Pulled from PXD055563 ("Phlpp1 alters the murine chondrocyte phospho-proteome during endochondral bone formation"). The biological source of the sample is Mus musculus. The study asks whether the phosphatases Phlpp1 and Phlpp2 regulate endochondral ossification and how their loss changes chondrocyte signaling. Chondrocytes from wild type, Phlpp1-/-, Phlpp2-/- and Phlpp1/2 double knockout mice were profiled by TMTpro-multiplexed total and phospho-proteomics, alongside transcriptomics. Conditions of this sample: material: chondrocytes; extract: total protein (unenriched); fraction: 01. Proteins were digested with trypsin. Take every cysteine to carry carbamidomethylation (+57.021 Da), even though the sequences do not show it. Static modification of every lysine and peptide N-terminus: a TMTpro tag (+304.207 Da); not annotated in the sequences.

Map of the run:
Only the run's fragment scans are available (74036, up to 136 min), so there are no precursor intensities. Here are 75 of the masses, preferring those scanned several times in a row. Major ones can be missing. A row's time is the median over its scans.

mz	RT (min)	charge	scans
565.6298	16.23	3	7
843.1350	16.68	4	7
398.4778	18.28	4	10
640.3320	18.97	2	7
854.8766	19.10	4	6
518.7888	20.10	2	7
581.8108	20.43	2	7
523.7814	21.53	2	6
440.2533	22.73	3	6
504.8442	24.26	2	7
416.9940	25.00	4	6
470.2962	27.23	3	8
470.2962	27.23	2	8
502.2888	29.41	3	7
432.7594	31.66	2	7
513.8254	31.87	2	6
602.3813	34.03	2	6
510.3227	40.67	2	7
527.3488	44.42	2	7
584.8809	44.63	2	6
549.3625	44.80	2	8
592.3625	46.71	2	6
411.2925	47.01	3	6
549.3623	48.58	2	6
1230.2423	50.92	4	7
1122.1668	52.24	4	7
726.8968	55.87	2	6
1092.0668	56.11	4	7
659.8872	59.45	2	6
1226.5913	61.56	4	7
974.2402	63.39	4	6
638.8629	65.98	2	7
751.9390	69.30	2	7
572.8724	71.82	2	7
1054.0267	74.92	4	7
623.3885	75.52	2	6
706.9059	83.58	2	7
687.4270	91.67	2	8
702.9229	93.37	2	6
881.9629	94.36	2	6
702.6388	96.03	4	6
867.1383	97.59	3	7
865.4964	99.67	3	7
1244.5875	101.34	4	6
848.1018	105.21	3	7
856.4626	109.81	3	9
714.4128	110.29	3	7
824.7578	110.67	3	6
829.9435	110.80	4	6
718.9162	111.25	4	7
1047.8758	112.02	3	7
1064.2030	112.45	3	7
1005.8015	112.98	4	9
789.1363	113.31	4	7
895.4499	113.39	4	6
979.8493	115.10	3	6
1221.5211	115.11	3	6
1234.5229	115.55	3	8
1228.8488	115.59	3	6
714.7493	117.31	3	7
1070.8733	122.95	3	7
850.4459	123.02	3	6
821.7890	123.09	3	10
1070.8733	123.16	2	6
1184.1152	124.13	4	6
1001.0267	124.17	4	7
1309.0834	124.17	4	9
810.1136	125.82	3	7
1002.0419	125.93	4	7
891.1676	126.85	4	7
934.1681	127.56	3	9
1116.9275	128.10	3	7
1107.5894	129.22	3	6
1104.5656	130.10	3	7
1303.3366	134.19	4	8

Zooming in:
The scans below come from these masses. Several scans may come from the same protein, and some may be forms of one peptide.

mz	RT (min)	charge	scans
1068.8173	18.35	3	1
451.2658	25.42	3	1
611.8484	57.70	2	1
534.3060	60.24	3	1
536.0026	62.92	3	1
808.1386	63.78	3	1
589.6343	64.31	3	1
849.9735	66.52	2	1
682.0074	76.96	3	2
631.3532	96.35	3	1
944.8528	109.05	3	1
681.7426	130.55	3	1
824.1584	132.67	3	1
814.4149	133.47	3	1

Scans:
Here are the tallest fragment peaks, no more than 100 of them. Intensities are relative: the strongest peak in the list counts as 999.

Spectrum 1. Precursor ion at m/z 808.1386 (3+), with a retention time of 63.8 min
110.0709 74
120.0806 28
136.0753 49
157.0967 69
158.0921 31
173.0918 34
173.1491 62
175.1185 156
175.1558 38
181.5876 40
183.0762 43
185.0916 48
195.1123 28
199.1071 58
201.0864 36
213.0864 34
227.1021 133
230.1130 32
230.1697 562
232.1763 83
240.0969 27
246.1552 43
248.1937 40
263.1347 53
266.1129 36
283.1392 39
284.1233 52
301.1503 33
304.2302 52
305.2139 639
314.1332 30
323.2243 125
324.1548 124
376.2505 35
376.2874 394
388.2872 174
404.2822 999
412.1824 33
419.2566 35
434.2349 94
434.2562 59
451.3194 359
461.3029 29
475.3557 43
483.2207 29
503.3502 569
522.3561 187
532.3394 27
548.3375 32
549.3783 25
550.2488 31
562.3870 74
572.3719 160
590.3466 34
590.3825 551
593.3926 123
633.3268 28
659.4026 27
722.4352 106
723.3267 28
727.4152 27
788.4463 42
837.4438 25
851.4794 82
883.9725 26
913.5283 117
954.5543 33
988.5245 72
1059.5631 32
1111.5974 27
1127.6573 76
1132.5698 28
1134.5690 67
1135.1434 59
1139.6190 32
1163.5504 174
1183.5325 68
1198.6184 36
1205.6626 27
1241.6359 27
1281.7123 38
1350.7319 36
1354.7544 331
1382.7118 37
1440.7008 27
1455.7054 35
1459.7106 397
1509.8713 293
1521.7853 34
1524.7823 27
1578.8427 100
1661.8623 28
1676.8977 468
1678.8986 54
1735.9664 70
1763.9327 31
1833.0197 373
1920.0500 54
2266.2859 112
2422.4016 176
Assignments: SP-CO internal (157.0967), EA-CO internal (173.0918), EA-H2O internal (183.0762), SP internal (185.0916), PP internal (195.1123), PE-CO internal (199.1071), EA internal (201.0864), PE internal (227.1021), tag ion (305.2139), PPE internal (324.1548), a1 (376.2874), b1 (404.2822), y1 (451.3194), a2 (475.3557), b2 (503.3502), y2 (522.3561), PPEPE internal (550.2488), a3 (562.3870), b3-H2O (572.3719), b3 (590.3825), y3 (593.3926), PEK internal (659.4026), y4 (722.4352), EPEK internal (788.4463), y5 (851.4794), b6 (913.5283), PEKEEA internal (988.5245), b8 (1139.6190), y8 (1509.8713), y10 (1735.9664), y11 (1833.0197), y12 (1920.0500), precursor (2422.4016)
Interpretation: VVSPPEPEKEEAAK
Certainty: 99%

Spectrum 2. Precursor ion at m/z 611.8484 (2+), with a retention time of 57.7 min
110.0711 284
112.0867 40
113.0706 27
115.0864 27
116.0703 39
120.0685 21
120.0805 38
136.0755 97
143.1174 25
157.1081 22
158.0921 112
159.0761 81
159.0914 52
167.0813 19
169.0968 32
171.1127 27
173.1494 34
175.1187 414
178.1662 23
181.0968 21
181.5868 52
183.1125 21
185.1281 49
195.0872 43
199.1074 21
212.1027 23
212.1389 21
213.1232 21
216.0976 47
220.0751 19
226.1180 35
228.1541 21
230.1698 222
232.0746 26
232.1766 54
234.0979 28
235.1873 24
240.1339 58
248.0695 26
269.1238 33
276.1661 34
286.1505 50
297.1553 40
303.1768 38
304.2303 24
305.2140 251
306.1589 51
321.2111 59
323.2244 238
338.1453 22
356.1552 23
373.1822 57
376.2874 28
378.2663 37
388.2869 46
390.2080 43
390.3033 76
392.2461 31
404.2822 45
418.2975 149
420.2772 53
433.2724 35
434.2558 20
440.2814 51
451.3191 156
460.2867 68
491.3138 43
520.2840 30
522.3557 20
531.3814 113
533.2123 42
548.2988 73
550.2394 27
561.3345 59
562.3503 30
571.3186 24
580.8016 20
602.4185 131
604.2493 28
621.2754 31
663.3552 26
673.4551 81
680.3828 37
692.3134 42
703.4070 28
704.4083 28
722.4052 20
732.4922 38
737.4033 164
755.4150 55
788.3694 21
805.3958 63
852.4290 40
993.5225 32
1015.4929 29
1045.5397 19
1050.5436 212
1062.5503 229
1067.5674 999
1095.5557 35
Assignments: imm(R-NH3) (112.0867), y1-H2O (157.1081), y1-NH3 (158.0921), y1 (175.1187), y2-NH3 (286.1505), y2 (303.1768), tag ion (305.2140), y6-NH3++ (338.1453), y3-NH3 (373.1822), y3 (390.2080), a1 (390.3033), b1 (418.2975), b2 (531.3814), y4-NH3 (533.2123), y4 (550.2394), b3 (602.4185), y5-NH3 (604.2493), y5 (621.2754), b4 (673.4551), y6 (692.3134), y7-NH3 (788.3694), y7 (805.3958)
Interpretation: LLAACSQR
Certainty: 99%

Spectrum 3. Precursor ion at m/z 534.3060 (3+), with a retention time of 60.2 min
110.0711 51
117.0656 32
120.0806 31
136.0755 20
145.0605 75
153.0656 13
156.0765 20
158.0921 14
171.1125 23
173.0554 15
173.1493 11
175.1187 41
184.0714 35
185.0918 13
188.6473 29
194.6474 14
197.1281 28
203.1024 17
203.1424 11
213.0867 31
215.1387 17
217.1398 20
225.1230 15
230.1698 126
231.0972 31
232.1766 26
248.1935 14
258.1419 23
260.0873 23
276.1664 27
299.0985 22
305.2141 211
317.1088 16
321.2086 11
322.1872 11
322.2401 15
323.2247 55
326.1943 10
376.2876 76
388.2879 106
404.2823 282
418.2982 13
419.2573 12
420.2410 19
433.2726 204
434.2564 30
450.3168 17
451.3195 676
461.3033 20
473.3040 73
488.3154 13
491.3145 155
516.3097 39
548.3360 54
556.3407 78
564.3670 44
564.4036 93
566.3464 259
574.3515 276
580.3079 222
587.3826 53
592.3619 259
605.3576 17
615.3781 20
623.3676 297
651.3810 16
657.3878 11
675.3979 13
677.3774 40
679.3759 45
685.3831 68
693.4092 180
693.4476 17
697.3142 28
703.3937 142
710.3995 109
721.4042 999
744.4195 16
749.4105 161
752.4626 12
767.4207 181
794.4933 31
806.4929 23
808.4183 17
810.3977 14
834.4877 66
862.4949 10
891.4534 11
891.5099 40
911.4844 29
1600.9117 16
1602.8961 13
Assignments: GS-CO internal (117.0656), GS internal (145.0605), LG internal (171.1125), GD internal (173.0554), TE-CO internal (203.1024), TE-H2O internal (213.0867), TE internal (231.0972), SGD internal (260.0873), tag ion (305.2141), GSGD internal (317.1088), a1 (376.2876), b1 (404.2823), y1 (451.3195), b2-H2O (473.3040), b2 (491.3145), y2-H2O (548.3360), a3 (564.3670), y2 (566.3464), b3-H2O (574.3515), b3 (592.3619), y3-H2O (605.3576), y3 (623.3676), a4 (693.4092), b4-H2O (703.3937), y4 (710.3995), b4 (721.4042), y5-H2O (749.4105), y5 (767.4207), a5 (806.4929), b5 (834.4877), y6-H2O (862.4949), b6 (891.5099), precursor (1600.9117)
Interpretation: VSTELGSGDK
Certainty: 99%

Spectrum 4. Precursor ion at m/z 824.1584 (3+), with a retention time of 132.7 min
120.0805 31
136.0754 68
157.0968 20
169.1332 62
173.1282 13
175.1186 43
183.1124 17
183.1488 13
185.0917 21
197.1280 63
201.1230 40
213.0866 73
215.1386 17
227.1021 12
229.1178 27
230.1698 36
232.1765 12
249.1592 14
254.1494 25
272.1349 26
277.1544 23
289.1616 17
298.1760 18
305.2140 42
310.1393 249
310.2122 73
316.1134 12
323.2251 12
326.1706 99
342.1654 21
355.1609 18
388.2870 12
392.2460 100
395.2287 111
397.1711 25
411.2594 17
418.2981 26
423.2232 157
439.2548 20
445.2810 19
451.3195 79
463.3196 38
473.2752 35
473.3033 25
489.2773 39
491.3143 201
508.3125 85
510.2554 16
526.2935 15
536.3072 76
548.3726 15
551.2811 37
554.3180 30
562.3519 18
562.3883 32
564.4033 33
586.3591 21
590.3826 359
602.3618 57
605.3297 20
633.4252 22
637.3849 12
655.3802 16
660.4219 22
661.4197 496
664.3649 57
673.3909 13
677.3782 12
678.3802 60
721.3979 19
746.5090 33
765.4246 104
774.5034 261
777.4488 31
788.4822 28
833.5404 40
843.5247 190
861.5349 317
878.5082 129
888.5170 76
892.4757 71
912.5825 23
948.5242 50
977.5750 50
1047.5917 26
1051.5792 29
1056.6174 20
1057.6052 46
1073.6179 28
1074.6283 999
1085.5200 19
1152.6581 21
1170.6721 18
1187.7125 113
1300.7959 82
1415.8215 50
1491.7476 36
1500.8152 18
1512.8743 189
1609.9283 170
Assignments: imm(Y) (136.0754), SP-CO internal (157.0968), PV-CO internal (169.1332), LS-CO internal (173.1282), y1 (175.1186), LS-H2O internal (183.1124), SP internal (185.0917), PV internal (197.1280), LS internal (201.1230), PD internal (213.0866), DL internal (229.1178), LY-CO internal (249.1592), y2-NH3 (272.1349), LY internal (277.1544), y2 (289.1616), LSP internal (298.1760), tag ion (305.2140), PPD internal (310.1393), LPV internal (310.2122), PDL internal (326.1706), b1 (392.2460), LSPP internal (395.2287), SPPD internal (397.1711), PPDL internal (423.2232), PDLL internal (439.2548), a2 (463.3196), PVLY internal (473.2752), b2-H2O (473.3033), y4 (489.2773), b2 (491.3143), PPDLL internal (536.3072), a3 (562.3883), PVLYL internal (586.3591), b3 (590.3826), y5 (602.3618), a4 (633.4252), b4 (661.4197), PVLYLS internal (673.3909), a5 (746.5090), y6 (765.4246), b5 (774.5034), a6 (833.5404), b6-H2O (843.5247), b6 (861.5349), y7 (878.5082), y8 (977.5750), y9-H2O (1056.6174), y9-NH3 (1057.6052), y9 (1074.6283), b9-H2O (1152.6581), b9 (1170.6721), y10 (1187.7125), y11 (1300.7959), y12 (1415.8215), y13 (1512.8743), y14 (1609.9283)
Interpretation: SVVALSPPDLLPVLYLSLNR
Certainty: 99%

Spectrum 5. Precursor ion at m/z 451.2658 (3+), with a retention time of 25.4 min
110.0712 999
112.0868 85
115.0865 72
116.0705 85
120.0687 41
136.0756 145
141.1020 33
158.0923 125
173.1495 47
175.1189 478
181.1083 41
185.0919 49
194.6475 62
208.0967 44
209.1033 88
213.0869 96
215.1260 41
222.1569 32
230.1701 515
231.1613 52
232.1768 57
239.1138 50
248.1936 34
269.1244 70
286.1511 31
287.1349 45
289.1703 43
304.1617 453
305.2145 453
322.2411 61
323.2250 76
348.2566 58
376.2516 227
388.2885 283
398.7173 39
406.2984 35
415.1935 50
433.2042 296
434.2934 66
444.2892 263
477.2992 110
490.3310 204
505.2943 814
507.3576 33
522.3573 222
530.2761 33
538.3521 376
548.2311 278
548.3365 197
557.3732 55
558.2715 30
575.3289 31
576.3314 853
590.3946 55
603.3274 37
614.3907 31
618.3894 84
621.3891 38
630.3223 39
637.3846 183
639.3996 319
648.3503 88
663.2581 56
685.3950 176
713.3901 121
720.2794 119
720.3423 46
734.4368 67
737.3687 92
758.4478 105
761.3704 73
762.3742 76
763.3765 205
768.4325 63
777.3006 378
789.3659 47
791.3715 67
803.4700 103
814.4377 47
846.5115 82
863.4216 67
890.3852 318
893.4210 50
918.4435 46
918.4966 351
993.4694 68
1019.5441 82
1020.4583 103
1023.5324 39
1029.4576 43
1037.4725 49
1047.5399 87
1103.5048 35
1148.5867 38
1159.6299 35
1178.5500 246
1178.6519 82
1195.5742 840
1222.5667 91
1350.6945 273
Assignments: imm(H) (110.0712), tag ion (305.2145), a1 (348.2566), b1 (376.2516), b5-H2O++ (398.7173), y1-NH3 (434.2934), a2 (477.2992), b2 (505.2943), y2 (538.3521), a3 (548.3365), b3 (576.3314), y3-H2O (621.3891), y3 (639.3996), a4 (685.3950), b4 (713.3901), y4-H2O (758.4478), b5 (814.4377)
Interpretation: AEAHTSK
Certainty: 98%
Apparently also in the isolation window: RLGGDDEER, 3+, precursor 450.90. Ions: y1 (175.1189), y2 (304.1617), y3 (433.2042), y4 (548.2311), y5 (663.2581), y6 (720.2794), y7 (777.3006), b5 (803.4700), y8 (890.3852), b6 (918.4966), b7 (1047.5399)

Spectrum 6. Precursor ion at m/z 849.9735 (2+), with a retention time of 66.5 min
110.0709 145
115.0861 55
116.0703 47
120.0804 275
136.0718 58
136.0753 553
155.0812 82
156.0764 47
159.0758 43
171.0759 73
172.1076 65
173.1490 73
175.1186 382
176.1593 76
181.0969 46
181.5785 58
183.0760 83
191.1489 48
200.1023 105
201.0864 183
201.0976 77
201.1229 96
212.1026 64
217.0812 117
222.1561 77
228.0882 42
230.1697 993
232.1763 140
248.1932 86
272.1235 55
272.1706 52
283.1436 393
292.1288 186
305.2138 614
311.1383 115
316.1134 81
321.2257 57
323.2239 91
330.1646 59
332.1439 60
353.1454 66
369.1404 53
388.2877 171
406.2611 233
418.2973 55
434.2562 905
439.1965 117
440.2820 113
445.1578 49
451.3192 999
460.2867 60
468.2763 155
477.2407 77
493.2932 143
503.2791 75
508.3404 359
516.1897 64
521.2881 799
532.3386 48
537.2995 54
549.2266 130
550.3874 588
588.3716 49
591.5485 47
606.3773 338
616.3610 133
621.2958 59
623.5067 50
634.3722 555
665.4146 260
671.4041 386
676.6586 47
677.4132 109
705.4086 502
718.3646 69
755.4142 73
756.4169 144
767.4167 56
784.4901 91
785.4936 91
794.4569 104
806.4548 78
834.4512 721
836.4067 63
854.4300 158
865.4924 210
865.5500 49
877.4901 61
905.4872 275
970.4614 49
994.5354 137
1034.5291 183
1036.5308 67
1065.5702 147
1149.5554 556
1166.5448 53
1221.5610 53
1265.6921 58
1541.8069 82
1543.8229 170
Assignments: AE-H2O internal (183.0760), AE internal (201.0864), SL internal (201.1229), AEA internal (272.1235), tag ion (305.2138), AED internal (316.1134), a1 (406.2611), b1 (434.2562), EAED internal (445.1578), y1 (451.3192), a2 (493.2932), b2-H2O (503.2791), b2 (521.2881), y2 (550.3874), a3 (606.3773), b3-H2O (616.3610), b3 (634.3722), y3 (665.4146), a4 (677.4132), b4 (705.4086), y4 (794.4569), a5 (806.4548), b5 (834.4512), y5 (865.4924), a6 (877.4901), b6 (905.4872), y6 (994.5354), b7 (1034.5291), y7 (1065.5702), b8 (1149.5554), y9 (1265.6921)
Interpretation: ESLAEAEDVK
Certainty: 99%

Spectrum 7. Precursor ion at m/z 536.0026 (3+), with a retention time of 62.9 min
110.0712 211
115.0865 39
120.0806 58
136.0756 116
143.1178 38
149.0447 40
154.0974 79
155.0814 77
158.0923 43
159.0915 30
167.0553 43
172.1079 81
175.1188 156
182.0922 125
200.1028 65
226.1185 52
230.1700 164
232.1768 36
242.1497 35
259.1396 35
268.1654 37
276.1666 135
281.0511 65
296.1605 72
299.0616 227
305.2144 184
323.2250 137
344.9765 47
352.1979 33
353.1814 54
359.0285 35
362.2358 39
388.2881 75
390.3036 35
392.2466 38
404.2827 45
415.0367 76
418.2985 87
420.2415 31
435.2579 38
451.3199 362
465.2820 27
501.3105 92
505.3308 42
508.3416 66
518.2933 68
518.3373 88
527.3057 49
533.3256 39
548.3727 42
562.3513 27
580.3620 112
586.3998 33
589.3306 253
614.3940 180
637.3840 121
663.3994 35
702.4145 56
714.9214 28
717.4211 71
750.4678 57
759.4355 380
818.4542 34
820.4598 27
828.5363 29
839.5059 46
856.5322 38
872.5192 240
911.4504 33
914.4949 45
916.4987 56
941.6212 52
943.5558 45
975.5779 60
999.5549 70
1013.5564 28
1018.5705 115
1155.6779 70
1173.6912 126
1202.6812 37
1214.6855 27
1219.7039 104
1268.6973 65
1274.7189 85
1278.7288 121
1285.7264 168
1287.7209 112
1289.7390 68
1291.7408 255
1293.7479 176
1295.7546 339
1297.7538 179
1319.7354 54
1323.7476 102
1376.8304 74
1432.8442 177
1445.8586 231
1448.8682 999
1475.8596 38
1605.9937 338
Assignments: tag ion (305.2144), b1 (362.2358), y1 (451.3199), b2-NH3 (501.3105), b2 (518.3373), y2-H2O (562.3513), y2 (580.3620), b3-NH3 (614.3940), y3 (637.3840), y4 (750.4678), a5 (828.5363), b5-NH3 (839.5059), b5 (856.5322), y6 (975.5779), b8 (1155.6779), precursor (1605.9937)
Interpretation: GRLPQLGEK
Certainty: 90%

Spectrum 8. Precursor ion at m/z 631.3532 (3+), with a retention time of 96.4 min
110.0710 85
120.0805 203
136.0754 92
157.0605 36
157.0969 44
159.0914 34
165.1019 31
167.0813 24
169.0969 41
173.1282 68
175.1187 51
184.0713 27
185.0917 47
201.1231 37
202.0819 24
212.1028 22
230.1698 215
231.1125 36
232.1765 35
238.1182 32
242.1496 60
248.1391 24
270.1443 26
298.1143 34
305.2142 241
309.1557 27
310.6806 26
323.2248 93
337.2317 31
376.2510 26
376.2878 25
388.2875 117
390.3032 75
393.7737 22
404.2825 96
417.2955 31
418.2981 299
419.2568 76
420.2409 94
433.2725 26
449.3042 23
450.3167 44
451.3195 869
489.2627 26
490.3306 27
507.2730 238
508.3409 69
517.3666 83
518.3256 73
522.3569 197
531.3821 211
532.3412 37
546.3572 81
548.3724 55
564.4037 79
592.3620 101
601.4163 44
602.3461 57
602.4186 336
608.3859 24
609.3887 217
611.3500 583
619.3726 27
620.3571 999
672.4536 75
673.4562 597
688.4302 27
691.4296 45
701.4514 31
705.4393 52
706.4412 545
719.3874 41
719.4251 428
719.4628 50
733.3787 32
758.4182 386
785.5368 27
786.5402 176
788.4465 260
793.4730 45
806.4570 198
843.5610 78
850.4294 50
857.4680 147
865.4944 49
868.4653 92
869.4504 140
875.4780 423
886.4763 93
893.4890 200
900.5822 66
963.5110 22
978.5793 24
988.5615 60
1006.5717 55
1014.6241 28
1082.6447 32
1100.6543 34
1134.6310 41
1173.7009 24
Assignments: imm(F) (120.0805), SL-CO internal (173.1282), SL internal (201.1231), LQ internal (242.1496), tag ion (305.2142), b1 (420.2409), y1 (451.3195), b2-H2O (489.2627), b2 (507.2730), a3 (592.3620), b3-H2O (602.3461), y2 (611.3500), b3 (620.3571), a4 (691.4296), b4 (719.4251), y3 (758.4182), b5-H2O (788.4465), b5 (806.4570), a6 (865.4944), y4-H2O (868.4653), y4-NH3 (869.4504), b6-H2O (875.4780), y4 (886.4763), b6 (893.4890), a7 (978.5793), b7-H2O (988.5615), b7 (1006.5717), b8 (1134.6310)
Interpretation: DSLVSSLQFCK
Certainty: 99%

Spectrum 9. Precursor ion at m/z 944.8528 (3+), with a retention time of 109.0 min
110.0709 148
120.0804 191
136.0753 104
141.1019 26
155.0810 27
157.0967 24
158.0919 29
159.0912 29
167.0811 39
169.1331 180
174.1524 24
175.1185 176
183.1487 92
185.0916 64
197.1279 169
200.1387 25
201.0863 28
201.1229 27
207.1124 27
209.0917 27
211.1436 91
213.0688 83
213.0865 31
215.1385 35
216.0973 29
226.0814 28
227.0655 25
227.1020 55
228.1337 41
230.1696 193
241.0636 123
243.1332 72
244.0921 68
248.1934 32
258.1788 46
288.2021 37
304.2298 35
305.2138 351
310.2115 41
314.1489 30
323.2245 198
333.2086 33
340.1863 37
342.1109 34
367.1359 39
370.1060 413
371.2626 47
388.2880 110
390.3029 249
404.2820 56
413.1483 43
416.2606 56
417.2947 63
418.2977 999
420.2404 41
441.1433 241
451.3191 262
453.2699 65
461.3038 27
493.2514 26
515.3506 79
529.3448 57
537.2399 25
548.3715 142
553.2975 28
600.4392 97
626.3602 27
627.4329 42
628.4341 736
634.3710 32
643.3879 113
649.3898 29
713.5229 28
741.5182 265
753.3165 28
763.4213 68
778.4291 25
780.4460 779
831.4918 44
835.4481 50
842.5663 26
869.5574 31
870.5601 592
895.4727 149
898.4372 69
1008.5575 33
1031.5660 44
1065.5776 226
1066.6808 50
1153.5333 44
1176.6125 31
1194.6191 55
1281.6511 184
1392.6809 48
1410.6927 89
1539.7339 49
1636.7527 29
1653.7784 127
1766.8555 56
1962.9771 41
Assignments: imm(H) (110.0709), y1-NH3 (158.0919), PV-CO internal (169.1331), y1 (175.1185), PI-CO internal (183.1487), PV internal (197.1279), IN-CO internal (200.1387), EP-H2O internal (209.0917), PI internal (211.1436), IE-CO internal (215.1385), NE-CO internal (216.0973), NE-H2O internal (226.0814), EP internal (227.1020), IN internal (228.1337), IE internal (243.1332), NE internal (244.0921), y2 (288.2021), tag ion (305.2138), PVI internal (310.2115), IEP internal (340.1863), DHN internal (367.1359), a1 (390.3029), y3 (416.2606), b1 (418.2977), PIIE internal (453.2699), HNIQ internal (493.2514), b2 (515.3506), y4 (529.3448), PVINE internal (553.2975), a3 (600.4392), y5-NH3 (626.3602), b3 (628.4341), y5 (643.3879), PIIEPV internal (649.3898), a4 (713.5229), b4 (741.5182), y6-NH3 (763.4213), y6 (780.4460), a5 (842.5663), b5 (870.5601), y7 (895.4727), y8 (1008.5575), y9 (1065.5776), b7 (1066.6808), y10-H2O (1176.6125), y10 (1194.6191), y11 (1281.6511), y12-H2O (1392.6809), y12 (1410.6927), y13 (1539.7339), y14-NH3 (1636.7527), y14 (1653.7784), y15 (1766.8555), y17 (1962.9771)
Interpretation: LPIIEPVINEESEGIDHNIQIR
Certainty: 99%

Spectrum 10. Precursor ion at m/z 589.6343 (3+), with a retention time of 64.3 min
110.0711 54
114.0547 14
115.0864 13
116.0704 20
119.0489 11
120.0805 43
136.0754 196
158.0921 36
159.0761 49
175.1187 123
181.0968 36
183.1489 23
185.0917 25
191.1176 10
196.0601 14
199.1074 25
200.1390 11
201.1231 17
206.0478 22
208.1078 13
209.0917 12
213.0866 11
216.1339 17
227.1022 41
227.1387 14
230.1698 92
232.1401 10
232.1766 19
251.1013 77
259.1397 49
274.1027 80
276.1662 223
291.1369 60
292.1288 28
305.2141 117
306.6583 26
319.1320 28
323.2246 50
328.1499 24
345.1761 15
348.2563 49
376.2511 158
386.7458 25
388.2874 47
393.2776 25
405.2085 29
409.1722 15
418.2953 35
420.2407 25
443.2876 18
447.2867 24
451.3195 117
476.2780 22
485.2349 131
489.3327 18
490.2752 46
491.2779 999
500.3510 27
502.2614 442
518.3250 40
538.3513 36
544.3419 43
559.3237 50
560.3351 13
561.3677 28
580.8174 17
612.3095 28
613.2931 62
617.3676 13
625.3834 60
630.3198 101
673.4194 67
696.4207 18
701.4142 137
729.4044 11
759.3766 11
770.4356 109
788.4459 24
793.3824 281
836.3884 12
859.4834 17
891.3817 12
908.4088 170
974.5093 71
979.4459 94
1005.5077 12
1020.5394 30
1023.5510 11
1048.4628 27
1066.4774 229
Assignments: imm(Y) (136.0754), y1-NH3 (158.0921), SA internal (159.0761), y1 (175.1187), DP-CO internal (185.0917), PE-CO internal (199.1074), LS internal (201.1231), PE-H2O internal (209.0917), DP internal (213.0866), PE internal (227.1022), y2-NH3 (259.1397), SAD internal (274.1027), y2 (276.1662), YQ internal (292.1288), tag ion (305.2141), y5-H2O++ (306.6583), PET internal (328.1499), a1 (348.2563), b1 (376.2511), y3 (405.2085), y4-NH3 (485.2349), b2 (491.2779), y4 (502.2614), a3 (560.3351), y5-H2O (612.3095), y5-NH3 (613.2931), y5 (630.3198), a4 (673.4194), b4 (701.4142), b5-H2O (770.4356), b5 (788.4459), y6 (793.3824), b6 (859.4834), y7-NH3 (891.3817), y7 (908.4088), b7 (974.5093), y8 (979.4459), y9-H2O (1048.4628), y9 (1066.4774)
Interpretation: ADPLSADYQPETR
Certainty: 99%

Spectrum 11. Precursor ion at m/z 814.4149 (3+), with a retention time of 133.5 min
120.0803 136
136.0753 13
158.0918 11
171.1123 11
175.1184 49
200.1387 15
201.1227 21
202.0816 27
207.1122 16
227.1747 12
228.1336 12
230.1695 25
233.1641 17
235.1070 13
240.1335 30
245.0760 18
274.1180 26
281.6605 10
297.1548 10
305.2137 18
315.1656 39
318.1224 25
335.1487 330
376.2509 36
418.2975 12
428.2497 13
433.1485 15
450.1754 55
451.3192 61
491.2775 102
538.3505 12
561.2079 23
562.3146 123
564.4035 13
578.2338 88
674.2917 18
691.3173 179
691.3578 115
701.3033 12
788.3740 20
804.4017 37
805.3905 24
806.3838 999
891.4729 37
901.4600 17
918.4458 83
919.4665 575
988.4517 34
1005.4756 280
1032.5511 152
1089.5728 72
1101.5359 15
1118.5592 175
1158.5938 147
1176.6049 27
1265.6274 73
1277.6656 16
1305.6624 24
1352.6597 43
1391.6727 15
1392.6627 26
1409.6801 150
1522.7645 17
Assignments: imm(F) (120.0803), y1-NH3 (158.0918), LG internal (171.1123), y1 (175.1184), NI-CO internal (200.1387), LS internal (201.1227), SN internal (202.0816), SF-CO internal (207.1122), LL internal (227.1747), NI internal (228.1336), SF internal (235.1070), ED internal (245.0760), LSN-H2O internal (297.1548), tag ion (305.2137), LSN internal (315.1656), y2-NH3 (318.1224), y2 (335.1487), b1 (376.2509), LSNI internal (428.2497), y3-NH3 (433.1485), y3 (450.1754), b2 (491.2775), y4-NH3 (561.2079), b3 (562.3146), y4 (578.2338), y5-NH3 (674.2917), y5 (691.3173), b4 (691.3578), b5-H2O (788.3740), y6 (804.4017), b5 (806.3838), a6 (891.4729), b6-H2O (901.4600), y7 (918.4458), b6 (919.4665), y8-NH3 (988.4517), y8 (1005.4756), b7 (1032.5511), b8 (1089.5728), y9-NH3 (1101.5359), y9 (1118.5592), b9-H2O (1158.5938), b9 (1176.6049), y10 (1265.6274), b10-H2O (1305.6624), y11 (1352.6597), y12-H2O (1391.6727), y12-NH3 (1392.6627), y12 (1409.6801), y13 (1522.7645)
Interpretation: ADAEDLLGSFLSNILQDCR
Certainty: 99%

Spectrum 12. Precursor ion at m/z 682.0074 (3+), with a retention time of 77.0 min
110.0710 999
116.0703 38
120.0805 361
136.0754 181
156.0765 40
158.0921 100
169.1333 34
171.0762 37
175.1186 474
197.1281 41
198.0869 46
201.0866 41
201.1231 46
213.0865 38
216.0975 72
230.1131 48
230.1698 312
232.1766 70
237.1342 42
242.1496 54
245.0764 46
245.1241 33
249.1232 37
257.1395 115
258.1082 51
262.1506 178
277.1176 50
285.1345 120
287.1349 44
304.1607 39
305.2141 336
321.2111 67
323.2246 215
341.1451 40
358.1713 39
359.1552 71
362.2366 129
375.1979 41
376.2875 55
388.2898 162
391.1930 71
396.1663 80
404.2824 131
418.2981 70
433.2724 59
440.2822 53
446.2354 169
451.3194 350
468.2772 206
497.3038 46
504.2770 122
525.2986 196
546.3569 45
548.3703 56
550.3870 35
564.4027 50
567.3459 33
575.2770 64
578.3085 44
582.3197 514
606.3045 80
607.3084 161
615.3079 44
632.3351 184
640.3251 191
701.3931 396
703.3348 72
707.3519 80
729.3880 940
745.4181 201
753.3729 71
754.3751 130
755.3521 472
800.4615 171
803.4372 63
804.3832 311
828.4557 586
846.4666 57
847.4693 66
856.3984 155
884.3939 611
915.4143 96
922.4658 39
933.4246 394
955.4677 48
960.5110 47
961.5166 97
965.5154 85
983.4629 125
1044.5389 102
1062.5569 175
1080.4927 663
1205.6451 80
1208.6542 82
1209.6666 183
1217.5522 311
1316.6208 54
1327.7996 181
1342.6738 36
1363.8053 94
Assignments: imm(Y) (136.0754), y1-NH3 (158.0921), y1 (175.1186), y2-NH3 (245.1241), y2 (262.1506), tag ion (305.2141), y3 (391.1930), a1 (440.2822), b1 (468.2772), a2 (497.3038), y4 (504.2770), b2 (525.2986), y5-NH3 (615.3079), y5 (632.3351), b3 (640.3251), y6 (745.4181), b4 (755.3521), y7-H2O (828.4557), y7 (846.4666), a5 (856.3984), b5 (884.3939), a6 (955.4677), y8 (960.5110), b6 (983.4629), y9-NH3 (1044.5389)
Interpretation: YGDDEVTNTLQLESR
Certainty: 99%
Apparently also in the isolation window: GYGFVHFETQEAAER, 3+, precursor 682.34. Ions: y2 (304.1607), y3 (375.1979), y4 (446.2354), y5 (575.2770), b3 (582.3197), y6 (703.3348), b4 (729.3880), y7 (804.3832), y8 (933.4246), b6 (965.5154), y9 (1080.4927), y10 (1217.5522), y11 (1316.6208), b9 (1342.6738)

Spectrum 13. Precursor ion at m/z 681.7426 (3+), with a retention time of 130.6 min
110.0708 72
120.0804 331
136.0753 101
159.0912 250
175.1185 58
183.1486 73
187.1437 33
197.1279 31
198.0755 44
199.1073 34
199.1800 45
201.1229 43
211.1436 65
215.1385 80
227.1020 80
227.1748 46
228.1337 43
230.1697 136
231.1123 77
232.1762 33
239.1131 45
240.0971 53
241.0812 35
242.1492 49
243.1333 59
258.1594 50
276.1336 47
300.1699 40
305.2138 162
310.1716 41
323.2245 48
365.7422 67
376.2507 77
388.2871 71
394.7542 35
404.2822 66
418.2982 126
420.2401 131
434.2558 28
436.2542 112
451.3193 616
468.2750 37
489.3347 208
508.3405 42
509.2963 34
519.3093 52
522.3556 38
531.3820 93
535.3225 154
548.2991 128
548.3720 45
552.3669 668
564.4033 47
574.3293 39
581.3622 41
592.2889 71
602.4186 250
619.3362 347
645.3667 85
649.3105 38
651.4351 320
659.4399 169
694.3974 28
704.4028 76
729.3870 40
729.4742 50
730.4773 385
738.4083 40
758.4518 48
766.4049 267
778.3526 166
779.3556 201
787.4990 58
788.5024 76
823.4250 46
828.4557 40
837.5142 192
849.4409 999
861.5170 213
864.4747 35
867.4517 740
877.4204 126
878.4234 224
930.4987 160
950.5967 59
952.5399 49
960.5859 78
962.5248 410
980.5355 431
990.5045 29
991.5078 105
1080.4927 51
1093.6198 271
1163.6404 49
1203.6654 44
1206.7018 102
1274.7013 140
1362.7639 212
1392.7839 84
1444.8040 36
Assignments: imm(F) (120.0804), imm(W) (159.0912), TL-CO internal (187.1437), TL-H2O internal (197.1279), LL-CO internal (199.1800), VT internal (201.1229), TL internal (215.1385), LL internal (227.1748), LW internal (300.1699), tag ion (305.2138), b1 (420.2401), y1 (451.3193), b2 (548.2991), y2 (552.3669), b3 (619.3362), y3 (651.4351), a4 (738.4083), b4 (766.4049), y4 (837.5142), b5-H2O (849.4409), b5 (867.4517), y5 (950.5967), a6 (952.5399), b6-H2O (962.5248), b6 (980.5355), b7 (1093.6198), b8 (1206.7018), b9 (1392.7839)
Interpretation: DQAFTLLLWVTK
Certainty: 99%

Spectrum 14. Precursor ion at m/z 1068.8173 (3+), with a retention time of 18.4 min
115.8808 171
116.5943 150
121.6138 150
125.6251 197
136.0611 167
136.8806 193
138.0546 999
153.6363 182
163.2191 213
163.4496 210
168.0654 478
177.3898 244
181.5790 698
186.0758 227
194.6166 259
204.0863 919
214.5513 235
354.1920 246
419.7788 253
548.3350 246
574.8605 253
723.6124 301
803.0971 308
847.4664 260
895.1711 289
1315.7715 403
Assignments: no ion series assigned
Interpretation: no peptide assigned

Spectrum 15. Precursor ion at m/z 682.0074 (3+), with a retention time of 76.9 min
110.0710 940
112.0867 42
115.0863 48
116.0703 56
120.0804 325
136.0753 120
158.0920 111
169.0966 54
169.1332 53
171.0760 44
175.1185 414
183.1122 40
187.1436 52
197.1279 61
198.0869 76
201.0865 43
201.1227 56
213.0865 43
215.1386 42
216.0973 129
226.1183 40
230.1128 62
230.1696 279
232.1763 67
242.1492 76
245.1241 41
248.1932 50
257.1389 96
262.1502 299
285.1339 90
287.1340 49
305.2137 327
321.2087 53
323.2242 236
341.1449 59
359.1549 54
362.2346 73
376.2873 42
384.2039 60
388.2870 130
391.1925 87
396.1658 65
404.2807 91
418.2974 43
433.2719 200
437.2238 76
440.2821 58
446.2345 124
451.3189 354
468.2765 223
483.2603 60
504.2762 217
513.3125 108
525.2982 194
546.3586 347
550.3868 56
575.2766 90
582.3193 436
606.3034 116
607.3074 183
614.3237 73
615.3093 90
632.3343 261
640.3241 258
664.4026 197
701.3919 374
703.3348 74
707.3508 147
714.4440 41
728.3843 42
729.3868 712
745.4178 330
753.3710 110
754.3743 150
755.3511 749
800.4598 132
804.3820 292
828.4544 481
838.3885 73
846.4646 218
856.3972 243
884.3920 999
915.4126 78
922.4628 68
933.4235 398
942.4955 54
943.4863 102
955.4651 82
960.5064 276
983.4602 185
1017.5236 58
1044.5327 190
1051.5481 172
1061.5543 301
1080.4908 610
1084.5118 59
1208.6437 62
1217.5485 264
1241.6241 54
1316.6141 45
The same precursor as scan 12 and at about the same time. Shared peaks include scan 12's y1, y2, y3, y4, y5, y6, y7 and y8.
Assignments: imm(R-NH3) (112.0867), imm(Y) (136.0753), y1-NH3 (158.0920), y1 (175.1185), y2-NH3 (245.1241), y2 (262.1502), tag ion (305.2137), y3 (391.1925), a1 (440.2821), b1 (468.2765), y4 (504.2762), b2 (525.2982), y5-H2O (614.3237), y5-NH3 (615.3093), y5 (632.3343), b3 (640.3241), y6-NH3 (728.3843), y6 (745.4178), b4 (755.3511), y7-H2O (828.4544), y7 (846.4646), a5 (856.3972), b5 (884.3920), y8-H2O (942.4955), y8-NH3 (943.4863), a6 (955.4651), y8 (960.5064), b6 (983.4602), y9-NH3 (1044.5327), y9 (1061.5543), b7 (1084.5118)
Interpretation: YGDDEVTNTLQLESR
Certainty: 99%
Apparently also in the isolation window: GYGFVHFETQEAAER, 3+, precursor 682.34. Ions: y4 (446.2345), y5 (575.2766), b3 (582.3193), y6 (703.3348), b4 (729.3868), y7 (804.3820), y8 (933.4235), y9 (1080.4908), y10 (1217.5485), b8 (1241.6241), y11 (1316.6141)

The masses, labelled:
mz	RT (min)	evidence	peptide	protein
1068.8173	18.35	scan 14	unknown	-
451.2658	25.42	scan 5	AEAHTSK	Pakap (or a close relative)
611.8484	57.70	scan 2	LLAACSQR	Rtkn
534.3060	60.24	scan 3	VSTELGSGDK	Lzic
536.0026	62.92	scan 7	GRLPQLGEK	Ccar2
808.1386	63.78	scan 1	VVSPPEPEKEEAAK	Ccar2
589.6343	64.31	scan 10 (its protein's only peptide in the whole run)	ADPLSADYQPETR	Hgsnat (rests on one peptide)
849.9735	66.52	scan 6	ESLAEAEDVK	Lig1
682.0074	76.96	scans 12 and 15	YGDDEVTNTLQLESR	Rtkn
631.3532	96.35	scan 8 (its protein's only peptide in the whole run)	DSLVSSLQFCK	Cpsf2 (rests on one peptide)
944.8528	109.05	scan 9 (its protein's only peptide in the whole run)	LPIIEPVINEESEGIDHNIQIR	Nsmce4a (rests on one peptide)
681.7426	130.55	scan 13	DQAFTLLLWVTK	Mms19
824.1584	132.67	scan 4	SVVALSPPDLLPVLYLSLNR	Lig1
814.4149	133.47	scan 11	ADAEDLLGSFLSNILQDCR	Mms19

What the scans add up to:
- Scans 1 and 7: 2 peptides of Cell cycle and apoptosis regulator protein 2 (Ccar2, Q8VDP4). These scans cover residues 85-93 and 566-579 of its 922 residues.
- Scans 2, 12 and 15: 2 peptides of Rhotekin (Rtkn, Q8C6B2). These scans cover residues 58-65 and 387-401 of its 564 residues.
- Scans 4 and 6: 2 peptides of DNA ligase (Lig1, Q3U4X8). These scans cover residues 176-185 and 332-351 of its 932 residues.
- Scans 11 and 13: 2 peptides of MMS19 nucleotide excision repair protein homolog (Mms19, Q9D071). These scans cover residues 340-358 and 797-808 of its 1031 residues.